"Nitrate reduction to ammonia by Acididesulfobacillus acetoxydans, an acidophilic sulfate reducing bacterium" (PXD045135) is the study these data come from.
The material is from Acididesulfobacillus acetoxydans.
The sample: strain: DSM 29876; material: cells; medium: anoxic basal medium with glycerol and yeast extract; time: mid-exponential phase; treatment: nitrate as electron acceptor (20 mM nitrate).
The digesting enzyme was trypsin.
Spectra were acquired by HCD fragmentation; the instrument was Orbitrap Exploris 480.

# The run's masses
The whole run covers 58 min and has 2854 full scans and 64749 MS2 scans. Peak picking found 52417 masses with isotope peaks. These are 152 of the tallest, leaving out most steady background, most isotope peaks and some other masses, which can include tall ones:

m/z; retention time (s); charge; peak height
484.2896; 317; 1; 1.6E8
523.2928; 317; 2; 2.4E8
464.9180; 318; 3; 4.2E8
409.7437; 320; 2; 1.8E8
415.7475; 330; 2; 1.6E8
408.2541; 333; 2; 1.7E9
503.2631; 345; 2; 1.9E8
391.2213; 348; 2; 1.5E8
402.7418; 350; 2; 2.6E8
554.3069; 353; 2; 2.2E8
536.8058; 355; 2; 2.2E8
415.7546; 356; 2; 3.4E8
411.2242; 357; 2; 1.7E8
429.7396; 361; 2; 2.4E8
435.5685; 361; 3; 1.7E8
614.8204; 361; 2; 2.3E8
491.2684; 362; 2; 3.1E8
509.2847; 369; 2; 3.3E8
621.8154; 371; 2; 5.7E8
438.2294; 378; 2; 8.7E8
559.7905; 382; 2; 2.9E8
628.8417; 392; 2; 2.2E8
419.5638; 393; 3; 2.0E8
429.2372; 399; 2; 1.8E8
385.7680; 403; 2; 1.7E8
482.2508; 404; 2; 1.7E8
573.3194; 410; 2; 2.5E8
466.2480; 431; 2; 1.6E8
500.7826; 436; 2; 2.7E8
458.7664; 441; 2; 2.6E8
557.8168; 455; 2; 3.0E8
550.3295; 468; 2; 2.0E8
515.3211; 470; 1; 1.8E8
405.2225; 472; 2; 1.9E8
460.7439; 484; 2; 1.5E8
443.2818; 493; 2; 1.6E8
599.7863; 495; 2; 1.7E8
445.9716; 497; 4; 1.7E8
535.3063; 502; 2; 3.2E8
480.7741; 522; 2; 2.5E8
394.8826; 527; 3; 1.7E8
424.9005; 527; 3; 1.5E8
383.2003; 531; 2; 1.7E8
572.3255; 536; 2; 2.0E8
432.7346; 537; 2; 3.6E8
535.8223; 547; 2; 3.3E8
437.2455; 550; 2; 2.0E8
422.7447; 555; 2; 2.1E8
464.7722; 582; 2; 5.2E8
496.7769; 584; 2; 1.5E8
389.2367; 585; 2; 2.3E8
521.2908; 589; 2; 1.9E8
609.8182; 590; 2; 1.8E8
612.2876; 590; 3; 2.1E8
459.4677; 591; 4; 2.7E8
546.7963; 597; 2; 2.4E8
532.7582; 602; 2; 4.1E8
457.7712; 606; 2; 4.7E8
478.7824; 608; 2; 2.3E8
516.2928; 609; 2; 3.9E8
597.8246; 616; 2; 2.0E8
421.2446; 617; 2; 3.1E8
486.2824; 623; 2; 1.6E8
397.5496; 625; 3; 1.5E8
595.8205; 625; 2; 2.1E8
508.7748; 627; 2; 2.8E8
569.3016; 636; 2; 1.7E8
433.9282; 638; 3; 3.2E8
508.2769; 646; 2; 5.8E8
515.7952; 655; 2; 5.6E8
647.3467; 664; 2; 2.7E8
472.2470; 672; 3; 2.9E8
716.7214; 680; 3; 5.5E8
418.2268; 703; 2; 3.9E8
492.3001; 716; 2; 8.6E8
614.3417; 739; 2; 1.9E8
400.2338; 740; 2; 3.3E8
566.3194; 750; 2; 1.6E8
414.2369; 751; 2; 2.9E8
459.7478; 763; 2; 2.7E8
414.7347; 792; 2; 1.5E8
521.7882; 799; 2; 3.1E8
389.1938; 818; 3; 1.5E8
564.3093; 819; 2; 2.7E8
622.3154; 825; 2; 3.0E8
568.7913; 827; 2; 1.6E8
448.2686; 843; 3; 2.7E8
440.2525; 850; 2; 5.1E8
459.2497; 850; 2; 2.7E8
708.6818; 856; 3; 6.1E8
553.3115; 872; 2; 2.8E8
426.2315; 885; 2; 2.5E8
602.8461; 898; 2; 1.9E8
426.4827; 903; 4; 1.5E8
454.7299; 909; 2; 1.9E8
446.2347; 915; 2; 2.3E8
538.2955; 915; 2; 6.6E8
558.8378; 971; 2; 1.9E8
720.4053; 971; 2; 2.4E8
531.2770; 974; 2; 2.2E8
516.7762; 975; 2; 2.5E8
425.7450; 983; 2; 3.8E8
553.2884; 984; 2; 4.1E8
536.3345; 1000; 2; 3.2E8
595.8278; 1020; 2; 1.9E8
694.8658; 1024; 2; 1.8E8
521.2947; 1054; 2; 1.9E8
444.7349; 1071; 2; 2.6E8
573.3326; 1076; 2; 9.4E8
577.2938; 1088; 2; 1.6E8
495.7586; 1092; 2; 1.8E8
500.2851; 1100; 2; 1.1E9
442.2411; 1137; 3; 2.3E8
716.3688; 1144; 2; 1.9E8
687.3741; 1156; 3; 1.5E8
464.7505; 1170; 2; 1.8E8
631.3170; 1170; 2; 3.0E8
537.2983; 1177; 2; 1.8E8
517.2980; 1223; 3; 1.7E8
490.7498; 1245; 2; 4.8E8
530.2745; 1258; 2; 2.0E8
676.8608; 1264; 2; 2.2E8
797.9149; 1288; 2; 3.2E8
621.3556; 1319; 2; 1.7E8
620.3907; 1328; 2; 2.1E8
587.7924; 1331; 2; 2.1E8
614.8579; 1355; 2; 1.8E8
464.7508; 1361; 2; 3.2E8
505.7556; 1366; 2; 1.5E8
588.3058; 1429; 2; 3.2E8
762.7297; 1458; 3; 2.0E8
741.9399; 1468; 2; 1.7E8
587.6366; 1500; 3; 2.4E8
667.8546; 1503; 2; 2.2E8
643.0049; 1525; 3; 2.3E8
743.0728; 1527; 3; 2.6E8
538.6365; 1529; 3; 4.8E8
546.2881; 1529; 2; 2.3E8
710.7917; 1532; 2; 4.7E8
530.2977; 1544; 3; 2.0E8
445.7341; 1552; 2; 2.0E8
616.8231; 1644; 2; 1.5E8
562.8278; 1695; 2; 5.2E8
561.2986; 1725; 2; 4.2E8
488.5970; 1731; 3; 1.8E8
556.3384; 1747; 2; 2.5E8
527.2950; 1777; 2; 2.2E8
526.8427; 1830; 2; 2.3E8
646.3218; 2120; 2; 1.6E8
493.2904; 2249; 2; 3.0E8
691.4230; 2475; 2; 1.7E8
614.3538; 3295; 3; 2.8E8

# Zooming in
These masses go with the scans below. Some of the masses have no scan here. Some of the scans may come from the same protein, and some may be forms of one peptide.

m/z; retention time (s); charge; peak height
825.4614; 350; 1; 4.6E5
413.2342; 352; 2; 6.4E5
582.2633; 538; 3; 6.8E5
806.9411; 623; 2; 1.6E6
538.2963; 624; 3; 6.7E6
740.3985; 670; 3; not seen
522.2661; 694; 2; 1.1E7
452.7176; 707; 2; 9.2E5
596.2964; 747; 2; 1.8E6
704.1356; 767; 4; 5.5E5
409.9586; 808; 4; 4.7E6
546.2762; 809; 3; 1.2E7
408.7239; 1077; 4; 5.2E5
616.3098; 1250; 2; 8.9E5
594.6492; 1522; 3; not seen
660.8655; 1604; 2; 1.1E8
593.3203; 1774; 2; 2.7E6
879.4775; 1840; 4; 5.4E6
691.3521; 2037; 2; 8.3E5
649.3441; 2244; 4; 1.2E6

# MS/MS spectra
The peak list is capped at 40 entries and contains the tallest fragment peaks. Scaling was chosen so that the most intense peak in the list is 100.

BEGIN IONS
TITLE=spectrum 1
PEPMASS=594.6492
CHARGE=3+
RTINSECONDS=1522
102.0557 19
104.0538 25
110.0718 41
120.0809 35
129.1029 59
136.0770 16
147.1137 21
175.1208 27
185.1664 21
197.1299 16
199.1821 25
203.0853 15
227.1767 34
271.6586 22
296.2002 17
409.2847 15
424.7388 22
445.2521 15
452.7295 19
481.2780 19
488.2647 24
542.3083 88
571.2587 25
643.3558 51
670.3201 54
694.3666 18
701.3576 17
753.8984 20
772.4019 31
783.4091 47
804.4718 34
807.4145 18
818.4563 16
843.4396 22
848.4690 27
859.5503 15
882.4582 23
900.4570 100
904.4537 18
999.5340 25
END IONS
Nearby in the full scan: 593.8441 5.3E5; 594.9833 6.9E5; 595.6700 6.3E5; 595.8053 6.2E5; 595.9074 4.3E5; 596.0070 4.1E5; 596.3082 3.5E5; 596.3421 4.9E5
Leading candidate: MAGDPVVLVGAETPAQAR [confident, 99%]
From: Aldehyde oxidase and xanthine dehydrogenase, a/b hammerhead domain protein (DEACI_0281, A0A8S0W9Y3)
Explained peaks: 102.06 is imm E | 104.05 is imm M | 175.12 is y1 | 197.13 is internal-PV | 203.09 is b2 | 271.66 is y5(2+) | 296.20 is internal-PVV | 409.28 is internal-PVVL | 445.25 is y4 | 542.31 is y5 | 571.26 is b6 | 643.36 is y6 | 670.32 is b7 | 772.40 is y7 | 783.41 is b8 | 843.44 is y8 | 882.46 is y9-H2O | 900.46 is y9 | 999.53 is y10

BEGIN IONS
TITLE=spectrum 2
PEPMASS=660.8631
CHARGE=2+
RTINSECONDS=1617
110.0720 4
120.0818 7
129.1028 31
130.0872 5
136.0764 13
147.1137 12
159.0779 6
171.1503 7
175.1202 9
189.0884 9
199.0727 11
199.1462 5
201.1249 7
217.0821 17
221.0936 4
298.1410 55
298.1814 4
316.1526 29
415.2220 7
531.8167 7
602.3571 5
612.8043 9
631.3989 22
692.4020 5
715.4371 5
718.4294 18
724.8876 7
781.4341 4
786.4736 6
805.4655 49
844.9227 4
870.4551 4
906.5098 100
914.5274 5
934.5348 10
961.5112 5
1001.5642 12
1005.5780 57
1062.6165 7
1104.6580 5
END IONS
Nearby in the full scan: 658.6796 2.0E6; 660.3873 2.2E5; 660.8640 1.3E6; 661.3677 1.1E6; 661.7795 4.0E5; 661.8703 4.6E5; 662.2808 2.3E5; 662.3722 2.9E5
Leading candidate: DTVVTSSPVLFR [confident, 99%]
From: YbbR protein (DEACI_1003, A0A8S0X3T2)
Explained peaks: 120.08 is imm F | 171.15 is internal-VV-CO | 175.12 is y1 | 189.09 is a2 | 199.07 is b2-H2O | 199.15 is internal-VV | 201.12 is internal-TV | 217.08 is b2 | 298.14 is b3-H2O | 316.15 is b3 | 415.22 is b4 | 631.40 is y5 | 718.43 is y6 | 805.47 is y7 | 906.51 is y8 | 1005.58 is y9 | 1104.66 is y10
Probable co-eluting peptide: YGVSQAILDGVAK (2+), giving 147.11 is y1 | 221.09 is b2 | 602.36 is y6 | 715.44 is y7 | 786.47 is y8 | 1001.56 is y10

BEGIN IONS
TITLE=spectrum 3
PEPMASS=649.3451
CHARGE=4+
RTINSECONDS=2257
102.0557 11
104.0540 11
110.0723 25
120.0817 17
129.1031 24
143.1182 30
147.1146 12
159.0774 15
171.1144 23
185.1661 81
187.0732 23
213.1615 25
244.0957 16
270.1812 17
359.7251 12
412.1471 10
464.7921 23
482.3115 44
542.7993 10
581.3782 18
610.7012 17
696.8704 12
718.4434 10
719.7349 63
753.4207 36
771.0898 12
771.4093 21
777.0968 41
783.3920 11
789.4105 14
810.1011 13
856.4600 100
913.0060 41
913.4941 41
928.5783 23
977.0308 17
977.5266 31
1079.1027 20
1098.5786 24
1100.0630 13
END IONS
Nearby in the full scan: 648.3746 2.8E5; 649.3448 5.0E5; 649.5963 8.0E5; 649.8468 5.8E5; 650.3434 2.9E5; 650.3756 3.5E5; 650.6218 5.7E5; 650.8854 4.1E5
Leading candidate: LVGEGGEQLGIMQVRDALHLAMEK [fairly confident, 90%]
From: Translation initiation factor IF-3 (infC, A0A8S0XAJ7)
Explained peaks: 102.06 is imm E | 104.05 is imm M | 110.07 is imm H | 129.10 is y1-H2O | 147.11 is y1 | 185.17 is a2 | 213.16 is b2 | 244.10 is internal-GEG | 270.18 is b3 | 696.87 is y12-H2O(2+) | 771.41 is y13(2+) | 856.46 is y15(2+) | 913.01 is y16(2+) | 977.03 is y17(2+) | 977.53 is y17(2+)+i | 1098.58 is y20(2+)

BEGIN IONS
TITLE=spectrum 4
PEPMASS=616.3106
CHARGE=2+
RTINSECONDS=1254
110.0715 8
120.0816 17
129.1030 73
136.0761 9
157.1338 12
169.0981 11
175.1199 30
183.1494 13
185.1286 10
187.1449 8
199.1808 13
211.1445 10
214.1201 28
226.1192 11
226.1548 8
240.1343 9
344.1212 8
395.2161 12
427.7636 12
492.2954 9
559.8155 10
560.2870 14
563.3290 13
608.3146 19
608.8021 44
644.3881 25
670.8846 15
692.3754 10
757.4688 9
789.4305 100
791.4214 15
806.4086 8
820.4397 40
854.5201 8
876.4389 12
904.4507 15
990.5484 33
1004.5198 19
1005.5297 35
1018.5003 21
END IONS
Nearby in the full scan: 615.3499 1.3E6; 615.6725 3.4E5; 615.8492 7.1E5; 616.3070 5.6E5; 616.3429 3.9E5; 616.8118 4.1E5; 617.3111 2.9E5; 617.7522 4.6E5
Leading candidate: NVNVTWNQEK [tentative, 60%]
Explained peaks: 129.10 is y1-H2O | 214.12 is b2 | 904.45 is y7 | 1018.50 is y8

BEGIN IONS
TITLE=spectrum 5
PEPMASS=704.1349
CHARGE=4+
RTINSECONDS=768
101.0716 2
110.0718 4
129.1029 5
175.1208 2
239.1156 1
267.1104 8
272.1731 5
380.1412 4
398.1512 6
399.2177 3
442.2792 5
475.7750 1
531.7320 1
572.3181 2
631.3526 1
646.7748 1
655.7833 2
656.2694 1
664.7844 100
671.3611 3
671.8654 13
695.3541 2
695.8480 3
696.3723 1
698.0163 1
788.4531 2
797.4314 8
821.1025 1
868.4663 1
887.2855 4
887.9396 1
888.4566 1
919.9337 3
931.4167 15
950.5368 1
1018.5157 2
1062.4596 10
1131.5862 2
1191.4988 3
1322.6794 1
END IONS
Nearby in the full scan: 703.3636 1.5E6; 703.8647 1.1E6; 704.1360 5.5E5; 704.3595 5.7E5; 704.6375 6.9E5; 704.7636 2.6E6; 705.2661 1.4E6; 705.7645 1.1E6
Leading candidate: AAVKPQVQQVSQVQPTQQAPQAQPTR [tentative, 60%]
From: Translation initiation factor IF-3 (infC, A0A8S0XAJ7), if the peptide is right
Explained peaks: 101.07 is imm Q | 175.12 is y1 | 399.22 is y7(2+) | 475.78 is b9(2+) | 572.32 is y5 | 797.43 is y7 | 868.47 is y8 | 950.54 is b9 | 1322.68 is y12

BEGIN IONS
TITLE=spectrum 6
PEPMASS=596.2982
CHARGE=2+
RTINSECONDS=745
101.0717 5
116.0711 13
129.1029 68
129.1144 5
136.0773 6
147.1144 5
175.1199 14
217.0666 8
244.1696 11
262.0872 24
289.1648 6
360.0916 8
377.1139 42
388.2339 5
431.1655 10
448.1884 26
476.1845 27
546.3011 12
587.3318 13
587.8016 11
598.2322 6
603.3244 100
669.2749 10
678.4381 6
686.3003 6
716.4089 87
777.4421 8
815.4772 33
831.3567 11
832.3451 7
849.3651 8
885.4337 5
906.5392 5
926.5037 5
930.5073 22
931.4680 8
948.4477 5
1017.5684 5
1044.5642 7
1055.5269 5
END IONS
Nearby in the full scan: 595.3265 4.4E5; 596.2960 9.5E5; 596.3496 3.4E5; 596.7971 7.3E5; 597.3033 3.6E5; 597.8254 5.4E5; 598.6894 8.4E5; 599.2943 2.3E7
Leading candidate: M[Oxidation]NDVIGGTVGGR [confident, 99%]
From: Aldehyde oxidase and xanthine dehydrogenase, a/b hammerhead domain protein (DEACI_0281, A0A8S0W9Y3)
Explained peaks: 129.11 is imm R | 175.12 is y1 | 262.09 is b2 | 289.16 is y3 | 360.09 is b3-NH3 | 377.11 is b3 | 388.23 is y4 | 448.19 is a4 | 476.18 is b4 | 546.30 is y6 | 603.32 is y7 | 716.41 is y8 | 815.48 is y9 | 930.51 is y10

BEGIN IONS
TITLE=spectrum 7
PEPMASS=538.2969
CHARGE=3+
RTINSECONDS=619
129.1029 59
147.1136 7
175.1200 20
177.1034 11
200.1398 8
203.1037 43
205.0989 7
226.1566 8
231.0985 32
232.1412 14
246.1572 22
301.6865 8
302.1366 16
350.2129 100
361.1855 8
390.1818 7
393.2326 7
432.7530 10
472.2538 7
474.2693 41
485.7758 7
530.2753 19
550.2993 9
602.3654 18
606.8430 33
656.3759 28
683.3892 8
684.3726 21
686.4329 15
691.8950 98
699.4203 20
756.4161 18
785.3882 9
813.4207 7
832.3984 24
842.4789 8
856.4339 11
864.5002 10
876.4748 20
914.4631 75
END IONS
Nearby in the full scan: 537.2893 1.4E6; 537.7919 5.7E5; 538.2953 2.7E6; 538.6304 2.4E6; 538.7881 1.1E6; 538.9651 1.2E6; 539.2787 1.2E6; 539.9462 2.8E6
Leading candidate: TEAVIERDPKLEGR [confident, 99%]
From: Translation initiation factor IF-3 (infC, A0A8S0XAJ7)
Explained peaks: 175.12 is y1 | 203.10 is a2 | 226.16 is internal-PK | 231.10 is b2 | 232.14 is y2 | 301.69 is y5(2+) | 302.14 is b3 | 350.21 is y6(2+) | 361.19 is y3 | 474.27 is y4 | 485.78 is y8(2+) | 550.30 is y9(2+) | 602.37 is y5 | 606.84 is y10(2+) | 656.38 is y11(2+) | 691.90 is y12(2+) | 699.42 is y6 | 756.42 is y13(2+) | 914.46 is b8

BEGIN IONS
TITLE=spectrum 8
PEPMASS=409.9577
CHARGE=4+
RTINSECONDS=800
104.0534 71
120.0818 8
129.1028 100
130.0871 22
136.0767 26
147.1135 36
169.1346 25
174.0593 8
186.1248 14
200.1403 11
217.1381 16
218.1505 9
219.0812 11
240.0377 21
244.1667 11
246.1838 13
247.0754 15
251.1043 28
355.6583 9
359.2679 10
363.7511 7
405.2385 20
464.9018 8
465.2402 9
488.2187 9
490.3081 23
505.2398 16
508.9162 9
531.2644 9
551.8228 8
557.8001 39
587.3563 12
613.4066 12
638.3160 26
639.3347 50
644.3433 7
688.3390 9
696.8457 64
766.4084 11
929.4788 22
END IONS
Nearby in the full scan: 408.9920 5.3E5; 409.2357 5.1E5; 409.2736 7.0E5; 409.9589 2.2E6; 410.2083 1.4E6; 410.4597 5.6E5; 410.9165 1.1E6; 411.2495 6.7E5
Leading candidate: LMDYGKYKYEQAK [confident, 99%]
From: Translation initiation factor IF-3 (infC, A0A8S0XAJ7)
Explained peaks: 104.05 is imm M | 129.10 is y1-H2O | 130.09 is y1-NH3 | 136.08 is imm Y | 147.11 is y1 | 186.12 is internal-GK | 200.14 is y2-H2O | 217.14 is a2 | 218.15 is y2 | 219.08 is internal-MD-CO | 247.08 is internal-MD | 464.90 is y11(3+) | 465.24 is y7(2+) | 557.80 is y9(2+) | 638.32 is y5 | 639.33 is y10(2+) | 688.34 is y11-NH3(2+) | 696.85 is y11(2+) | 766.41 is y6 | 929.48 is y7

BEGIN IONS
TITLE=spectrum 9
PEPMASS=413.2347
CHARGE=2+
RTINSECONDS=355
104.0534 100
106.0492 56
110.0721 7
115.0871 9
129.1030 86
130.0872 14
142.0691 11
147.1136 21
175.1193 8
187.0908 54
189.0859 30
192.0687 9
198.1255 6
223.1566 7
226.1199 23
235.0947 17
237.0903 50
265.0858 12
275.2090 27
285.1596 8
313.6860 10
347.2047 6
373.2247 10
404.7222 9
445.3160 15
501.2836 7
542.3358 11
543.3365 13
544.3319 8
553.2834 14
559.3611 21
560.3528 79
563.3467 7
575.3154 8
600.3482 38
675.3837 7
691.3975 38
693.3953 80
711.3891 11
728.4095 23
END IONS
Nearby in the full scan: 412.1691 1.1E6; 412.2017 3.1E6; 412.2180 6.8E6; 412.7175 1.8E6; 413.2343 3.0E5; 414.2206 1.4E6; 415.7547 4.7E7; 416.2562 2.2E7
Leading candidate: PQVQPTR [fairly confident, 85%]
From: Translation initiation factor IF-3 (infC, A0A8S0XAJ7)
Explained peaks: 175.12 is y1 | 198.13 is a2 | 226.12 is b2 | 373.22 is y3 | 404.72 is precursor-NH3(2+) | 501.28 is y4 | 600.35 is y5 | 711.39 is y6-NH3 | 728.41 is y6

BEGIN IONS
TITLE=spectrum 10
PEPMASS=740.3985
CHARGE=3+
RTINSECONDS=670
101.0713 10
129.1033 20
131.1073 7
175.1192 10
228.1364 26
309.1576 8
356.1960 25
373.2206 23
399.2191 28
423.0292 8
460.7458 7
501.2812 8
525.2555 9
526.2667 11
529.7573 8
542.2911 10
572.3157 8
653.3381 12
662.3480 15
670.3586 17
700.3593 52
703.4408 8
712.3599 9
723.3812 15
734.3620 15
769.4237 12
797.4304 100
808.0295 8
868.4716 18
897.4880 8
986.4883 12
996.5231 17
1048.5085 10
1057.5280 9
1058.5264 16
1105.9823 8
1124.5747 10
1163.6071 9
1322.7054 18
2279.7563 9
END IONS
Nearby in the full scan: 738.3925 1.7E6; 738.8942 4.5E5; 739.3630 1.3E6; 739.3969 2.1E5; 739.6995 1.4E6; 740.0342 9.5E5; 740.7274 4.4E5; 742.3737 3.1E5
Leading candidate: VQQVSQVQPTQQAPQAQPTR [confident, 99%]
From: Translation initiation factor IF-3 (infC, A0A8S0XAJ7)
Explained peaks: 101.07 is imm Q | 175.12 is y1 | 228.14 is b2 | 356.20 is b3 | 373.22 is y3 | 399.22 is y7(2+) | 501.28 is y4 | 526.27 is internal-PTQQA | 542.29 is b5 | 572.32 is y5 | 653.34 is b6-NH3 | 670.36 is b6 | 769.42 is b7 | 797.43 is y7 | 868.47 is y8 | 897.49 is b8 | 996.52 is y9 | 1124.57 is y10 | 1322.71 is y12

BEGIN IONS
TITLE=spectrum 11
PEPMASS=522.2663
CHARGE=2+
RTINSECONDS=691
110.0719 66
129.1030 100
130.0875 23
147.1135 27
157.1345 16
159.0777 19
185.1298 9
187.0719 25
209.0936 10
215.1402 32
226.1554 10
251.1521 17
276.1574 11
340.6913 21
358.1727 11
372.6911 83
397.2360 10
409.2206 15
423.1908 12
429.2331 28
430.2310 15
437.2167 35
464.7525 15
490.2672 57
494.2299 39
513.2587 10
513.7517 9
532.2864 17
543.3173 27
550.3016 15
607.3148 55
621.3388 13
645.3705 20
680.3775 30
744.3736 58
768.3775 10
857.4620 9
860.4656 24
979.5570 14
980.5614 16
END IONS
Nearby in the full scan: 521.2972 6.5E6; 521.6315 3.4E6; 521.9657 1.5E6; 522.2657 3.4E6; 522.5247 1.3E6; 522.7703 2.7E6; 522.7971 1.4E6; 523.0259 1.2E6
Leading candidate: DALHLAM[Oxidation]EK [confident, 99%]
From: Translation initiation factor IF-3 (infC, A0A8S0XAJ7)
Explained peaks: 110.07 is imm H | 129.10 is y1-H2O | 130.09 is y1-NH3 | 147.11 is y1 | 157.13 is internal-AL-CO | 159.08 is a2 | 185.13 is internal-AL | 187.07 is b2 | 251.15 is internal-LH | 276.16 is y2 | 340.69 is y6-CH4SO(2+) | 372.69 is y6(2+) | 397.24 is y7-CH4SO(2+) | 409.22 is a4 | 423.19 is y3 | 429.23 is y7(2+) | 430.23 is y4-CH4SO | 437.22 is b4 | 464.75 is y8(2+) | 490.27 is precursor-CH4SO(2+) | 494.23 is y4 | 513.26 is precursor-H2O(2+) | 513.75 is precursor-NH3(2+) | 532.29 is b5-H2O | 543.32 is y5-CH4SO | 550.30 is b5 | 607.31 is y5 | 621.34 is b6 | 680.38 is y6-CH4SO | 744.37 is y6 | 768.38 is b7 | 857.46 is y7

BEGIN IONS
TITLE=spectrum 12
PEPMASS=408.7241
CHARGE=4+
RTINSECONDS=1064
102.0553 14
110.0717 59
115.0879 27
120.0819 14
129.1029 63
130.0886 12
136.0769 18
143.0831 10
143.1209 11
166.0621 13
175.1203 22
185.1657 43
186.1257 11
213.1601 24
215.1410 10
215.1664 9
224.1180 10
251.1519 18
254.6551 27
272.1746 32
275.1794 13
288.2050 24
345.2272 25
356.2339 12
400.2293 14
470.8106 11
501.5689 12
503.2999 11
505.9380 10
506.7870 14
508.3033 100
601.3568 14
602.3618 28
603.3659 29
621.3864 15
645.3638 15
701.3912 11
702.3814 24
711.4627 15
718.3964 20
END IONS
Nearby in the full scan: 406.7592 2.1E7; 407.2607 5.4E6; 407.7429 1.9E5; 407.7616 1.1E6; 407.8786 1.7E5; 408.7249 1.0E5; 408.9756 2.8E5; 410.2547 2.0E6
Leading candidate: AAIHATGPYEIPHVR [leaning, 75%]
From: Aldehyde oxidase and xanthine dehydrogenase, a/b hammerhead domain protein (DEACI_0281, A0A8S0W9Y3), if the peptide is right
Explained peaks: 102.06 is imm E | 110.07 is imm H | 115.09 is a2 | 136.08 is imm Y | 143.08 is b2 | 175.12 is y1 | 254.66 is y4(2+) | 508.30 is y4 | 621.39 is y5

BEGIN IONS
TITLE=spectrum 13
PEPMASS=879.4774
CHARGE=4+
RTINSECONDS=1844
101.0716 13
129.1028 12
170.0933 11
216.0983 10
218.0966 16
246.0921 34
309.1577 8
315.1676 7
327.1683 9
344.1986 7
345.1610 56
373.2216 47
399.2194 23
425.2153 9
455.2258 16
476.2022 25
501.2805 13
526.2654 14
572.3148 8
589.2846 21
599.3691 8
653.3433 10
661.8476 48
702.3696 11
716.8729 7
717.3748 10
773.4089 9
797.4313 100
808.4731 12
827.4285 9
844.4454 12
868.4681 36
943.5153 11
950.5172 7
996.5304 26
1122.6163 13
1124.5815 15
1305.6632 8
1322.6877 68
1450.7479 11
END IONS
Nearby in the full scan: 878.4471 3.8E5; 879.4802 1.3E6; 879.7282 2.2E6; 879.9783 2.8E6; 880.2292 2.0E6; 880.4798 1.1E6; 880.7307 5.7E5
Compared with scan 10, the neutral mass is about 1295.71 Da heavier. Recurring here: that scan's y4, y5, y7, y7(2+), y8, y9, y10 and y12.
Leading candidate: NMVMILAAVKPQVQQVSQVQPTQQAPQAQPTR [confident, 99%]
From: Translation initiation factor IF-3 (infC, A0A8S0XAJ7)
Explained peaks: 101.07 is imm Q | 216.10 is internal-SQ | 218.10 is a2 | 246.09 is b2 | 309.16 is internal-QPT-H2O | 315.17 is internal-QVS | 327.17 is internal-QPT | 345.16 is b3 | 373.22 is y3 | 399.22 is y7(2+) | 425.22 is internal-QQAP | 455.23 is internal-QPTQ | 476.20 is b4 | 501.28 is y4 | 526.27 is internal-PTQQA | 572.31 is y5 | 589.28 is b5 | 661.85 is y12(2+) | 702.37 is b6 | 716.87 is y13-H2O(2+) | 717.37 is y13-H2O(2+)+i | 773.41 is b7 | 797.43 is y7 | 844.45 is b8 | 868.47 is y8 | 943.52 is b9 | 996.53 is y9 | 1124.58 is y10 | 1305.66 is y12-NH3 | 1322.69 is y12 | 1450.75 is y13

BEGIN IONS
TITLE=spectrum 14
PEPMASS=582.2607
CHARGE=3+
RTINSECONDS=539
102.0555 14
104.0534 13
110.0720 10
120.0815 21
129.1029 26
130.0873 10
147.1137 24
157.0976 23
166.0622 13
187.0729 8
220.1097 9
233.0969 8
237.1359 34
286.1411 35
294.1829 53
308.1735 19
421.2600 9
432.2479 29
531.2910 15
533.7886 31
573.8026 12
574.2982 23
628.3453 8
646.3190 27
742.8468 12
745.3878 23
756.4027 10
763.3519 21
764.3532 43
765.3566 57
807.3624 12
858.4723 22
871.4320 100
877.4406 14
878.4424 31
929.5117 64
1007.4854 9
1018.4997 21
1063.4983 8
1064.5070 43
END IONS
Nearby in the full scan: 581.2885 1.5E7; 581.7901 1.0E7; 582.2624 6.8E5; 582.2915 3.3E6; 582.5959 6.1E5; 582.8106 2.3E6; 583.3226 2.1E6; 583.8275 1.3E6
Leading candidate: MENTREESFYSHSK [tentative, 60%]
From: Aldehyde oxidase and xanthine dehydrogenase, a/b hammerhead domain protein (DEACI_0281, A0A8S0W9Y3), if the peptide is right
Explained peaks: 102.06 is imm E | 104.05 is imm M | 110.07 is imm H | 120.08 is imm F | 129.10 is y1-H2O | 130.09 is y1-NH3 | 147.11 is y1 | 233.10 is a2 | 742.85 is y12(2+) | 807.36 is y13(2+)
Probable co-eluting peptide: RLAEGTQDFK (2+), giving 294.18 is y2 | 628.35 is b6 | 756.40 is b7 | 871.43 is b8 | 1018.50 is b9

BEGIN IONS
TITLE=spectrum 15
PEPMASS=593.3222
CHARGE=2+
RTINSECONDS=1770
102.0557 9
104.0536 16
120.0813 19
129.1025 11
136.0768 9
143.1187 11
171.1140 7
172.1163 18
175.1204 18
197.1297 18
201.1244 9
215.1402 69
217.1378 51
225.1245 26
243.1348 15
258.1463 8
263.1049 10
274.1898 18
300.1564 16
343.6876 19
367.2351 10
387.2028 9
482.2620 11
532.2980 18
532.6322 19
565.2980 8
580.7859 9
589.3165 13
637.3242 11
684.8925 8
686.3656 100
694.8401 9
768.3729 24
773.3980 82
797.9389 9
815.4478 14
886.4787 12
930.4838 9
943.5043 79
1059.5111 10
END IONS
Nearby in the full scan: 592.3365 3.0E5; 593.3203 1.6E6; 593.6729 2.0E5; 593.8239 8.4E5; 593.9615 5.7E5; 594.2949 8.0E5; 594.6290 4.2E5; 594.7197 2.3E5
Leading candidate: ELGLSPWEVR [confident, 99%]
From: Aldehyde oxidase and xanthine dehydrogenase, a/b hammerhead domain protein (DEACI_0281, A0A8S0W9Y3)
Explained peaks: 102.06 is a1 | 143.12 is internal-LG-CO | 171.11 is internal-LG | 175.12 is y1 | 201.12 is internal-LS | 215.14 is a2 | 225.12 is b2-H2O | 243.13 is b2 | 258.15 is internal-GLS | 274.19 is y2 | 300.16 is b3 | 343.69 is y5(2+) | 387.20 is y6(2+) | 482.26 is b5-H2O | 589.32 is y4 | 686.37 is y5 | 773.40 is y6 | 886.48 is y7 | 943.50 is y8

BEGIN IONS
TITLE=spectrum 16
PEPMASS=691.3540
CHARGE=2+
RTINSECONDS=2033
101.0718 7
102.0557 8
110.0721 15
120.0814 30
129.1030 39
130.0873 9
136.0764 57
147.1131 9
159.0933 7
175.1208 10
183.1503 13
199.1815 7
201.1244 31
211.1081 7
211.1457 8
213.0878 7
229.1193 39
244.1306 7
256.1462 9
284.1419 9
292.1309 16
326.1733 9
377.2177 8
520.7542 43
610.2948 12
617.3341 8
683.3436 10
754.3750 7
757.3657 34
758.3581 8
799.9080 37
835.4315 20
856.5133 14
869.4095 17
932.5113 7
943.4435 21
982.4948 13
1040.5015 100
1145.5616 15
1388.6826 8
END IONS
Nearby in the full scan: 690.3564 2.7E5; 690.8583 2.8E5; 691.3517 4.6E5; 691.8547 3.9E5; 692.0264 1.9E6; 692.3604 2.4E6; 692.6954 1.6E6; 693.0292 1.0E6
Leading candidate: EVIPWFNGTYR [confident, 99%]
From: Stage 0 sporulation protein A homolog (DEACI_1101, A0A8S0W292)
Explained peaks: 102.06 is a1 | 120.08 is imm F | 136.08 is imm Y | 159.09 is imm W | 175.12 is y1 | 183.15 is internal-IP-CO | 201.12 is a2 | 211.11 is b2-H2O | 211.15 is internal-IP | 229.12 is b2 | 256.15 is internal-PW-CO | 284.14 is internal-PW | 520.75 is y8(2+) | 610.29 is y5 | 757.37 is y6 | 943.44 is y7 | 1040.50 is y8
Probable co-eluting peptide: AGYLAPLDKYLDASSTFNK (3+), giving 147.11 is y1 | 292.13 is b3 | 683.34 is y6 | 754.38 is y7 | 869.41 is y8 | 982.49 is y9 | 1388.68 is y12

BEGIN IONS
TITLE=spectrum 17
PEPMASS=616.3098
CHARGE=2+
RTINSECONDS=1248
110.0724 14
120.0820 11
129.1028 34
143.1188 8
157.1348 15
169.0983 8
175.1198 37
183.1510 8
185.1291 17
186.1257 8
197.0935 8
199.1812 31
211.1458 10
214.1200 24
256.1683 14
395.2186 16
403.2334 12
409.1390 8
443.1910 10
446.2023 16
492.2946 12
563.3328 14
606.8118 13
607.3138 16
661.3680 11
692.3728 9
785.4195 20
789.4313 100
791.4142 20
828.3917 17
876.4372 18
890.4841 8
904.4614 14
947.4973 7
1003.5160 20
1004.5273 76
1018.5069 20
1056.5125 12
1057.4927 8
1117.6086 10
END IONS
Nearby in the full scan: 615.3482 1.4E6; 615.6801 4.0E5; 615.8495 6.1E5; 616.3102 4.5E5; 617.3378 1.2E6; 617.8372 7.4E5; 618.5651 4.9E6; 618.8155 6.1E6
Leading candidate: NVNVTWNQEK [fairly confident, 90%]
Explained peaks: 129.10 is y1-H2O | 186.13 is a2 | 197.09 is b2-NH3 | 214.12 is b2 | 828.39 is b7 | 904.46 is y7 | 1018.51 is y8

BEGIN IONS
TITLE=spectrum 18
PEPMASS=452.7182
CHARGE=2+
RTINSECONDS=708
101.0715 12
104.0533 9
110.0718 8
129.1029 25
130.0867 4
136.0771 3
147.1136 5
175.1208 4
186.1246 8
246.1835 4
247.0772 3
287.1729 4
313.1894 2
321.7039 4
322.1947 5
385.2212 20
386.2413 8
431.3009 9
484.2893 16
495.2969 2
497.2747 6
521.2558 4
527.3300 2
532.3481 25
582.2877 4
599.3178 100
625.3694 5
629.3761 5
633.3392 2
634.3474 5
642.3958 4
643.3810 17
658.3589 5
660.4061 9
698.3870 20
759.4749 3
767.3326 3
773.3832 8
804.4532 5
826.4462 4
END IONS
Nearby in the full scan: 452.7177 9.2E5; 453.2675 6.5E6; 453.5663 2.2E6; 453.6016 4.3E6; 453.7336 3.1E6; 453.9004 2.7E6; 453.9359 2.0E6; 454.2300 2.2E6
Leading candidate: MDYGKYK [leaning, 75%]
From: Translation initiation factor IF-3 (infC, A0A8S0XAJ7), if the peptide is right
Explained peaks: 104.05 is imm M | 129.10 is y1-H2O | 130.09 is y1-NH3 | 136.08 is imm Y | 147.11 is y1 | 247.08 is b2 | 495.30 is y4 | 658.36 is y5 | 773.38 is y6

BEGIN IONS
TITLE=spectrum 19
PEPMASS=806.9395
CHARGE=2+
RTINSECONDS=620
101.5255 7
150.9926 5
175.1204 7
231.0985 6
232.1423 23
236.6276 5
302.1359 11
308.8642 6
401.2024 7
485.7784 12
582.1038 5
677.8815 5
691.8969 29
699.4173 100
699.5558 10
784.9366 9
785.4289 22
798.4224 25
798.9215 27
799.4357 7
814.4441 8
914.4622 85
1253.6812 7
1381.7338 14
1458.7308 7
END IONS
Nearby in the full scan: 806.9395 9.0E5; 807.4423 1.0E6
The same neutral mass as scan 7, in a different charge state and at about the same time. The peaks in common include scan 7's b2, b3, b8, y1, y2, y6, y8(2+) and y12(2+).
Leading candidate: TEAVIERDPKLEGR [confident, 99%]
From: Translation initiation factor IF-3 (infC, A0A8S0XAJ7)
Explained peaks: 175.12 is y1 | 231.10 is b2 | 232.14 is y2 | 302.14 is b3 | 401.20 is b4 | 485.78 is y8(2+) | 691.90 is y12(2+) | 699.42 is y6 | 798.42 is precursor-NH3(2+) | 798.92 is precursor-NH3(2+)+i | 799.44 is b7 | 814.44 is y7 | 914.46 is b8 | 1381.73 is b12

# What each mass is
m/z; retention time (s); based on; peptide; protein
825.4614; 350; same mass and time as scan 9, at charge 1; PQVQPTR; infC
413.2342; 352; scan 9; PQVQPTR; infC
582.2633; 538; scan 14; MENTREESFYSHSK (uncertain); Aldehyde oxidase and xanthine dehydrogenase, a/b hammerhead domain protein (A0A8S0W9Y3), if the peptide is right
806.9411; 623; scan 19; TEAVIERDPKLEGR; infC
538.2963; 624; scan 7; TEAVIERDPKLEGR; infC
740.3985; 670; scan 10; VQQVSQVQPTQQAPQAQPTR; infC
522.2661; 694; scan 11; DALHLAM[Oxidation]EK; infC
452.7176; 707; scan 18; MDYGKYK (uncertain); infC, if the peptide is right
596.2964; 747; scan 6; M[Oxidation]NDVIGGTVGGR; Aldehyde oxidase and xanthine dehydrogenase, a/b hammerhead domain protein (A0A8S0W9Y3)
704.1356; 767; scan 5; AAVKPQVQQVSQVQPTQQAPQAQPTR (uncertain); infC, if the peptide is right
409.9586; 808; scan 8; LMDYGKYKYEQAK; infC
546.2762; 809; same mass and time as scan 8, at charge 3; LMDYGKYKYEQAK; infC
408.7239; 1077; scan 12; AAIHATGPYEIPHVR (uncertain); Aldehyde oxidase and xanthine dehydrogenase, a/b hammerhead domain protein (A0A8S0W9Y3), if the peptide is right
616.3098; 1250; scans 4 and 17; NVNVTWNQEK; -
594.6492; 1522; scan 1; MAGDPVVLVGAETPAQAR; Aldehyde oxidase and xanthine dehydrogenase, a/b hammerhead domain protein (A0A8S0W9Y3)
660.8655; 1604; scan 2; DTVVTSSPVLFR; YbbR protein (A0A8S0X3T2)
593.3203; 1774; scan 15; ELGLSPWEVR; Aldehyde oxidase and xanthine dehydrogenase, a/b hammerhead domain protein (A0A8S0W9Y3)
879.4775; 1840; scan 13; NMVMILAAVKPQVQQVSQVQPTQQAPQAQPTR; infC
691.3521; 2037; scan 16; EVIPWFNGTYR; Stage 0 sporulation protein A homolog (A0A8S0W292)
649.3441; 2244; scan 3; LVGEGGEQLGIMQVRDALHLAMEK; infC

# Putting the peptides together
- Scans 1, 6 and 15: 3 peptides of Aldehyde oxidase and xanthine dehydrogenase, a/b hammerhead domain protein (DEACI_0281, A0A8S0W9Y3). These scans cover residues 1-12, 97-114 and 376-385 of its 425 residues. Scans 12 and 14 may belong here too.
- Scans 3, 7, 8, 9, 10, 11, 13 and 19: 7 peptides of Translation initiation factor IF-3 (infC, A0A8S0XAJ7). These scans cover residues 3-26, 44-56, 131-176 and 179-185 of its 188 residues. Scans 5 and 18 may belong here too.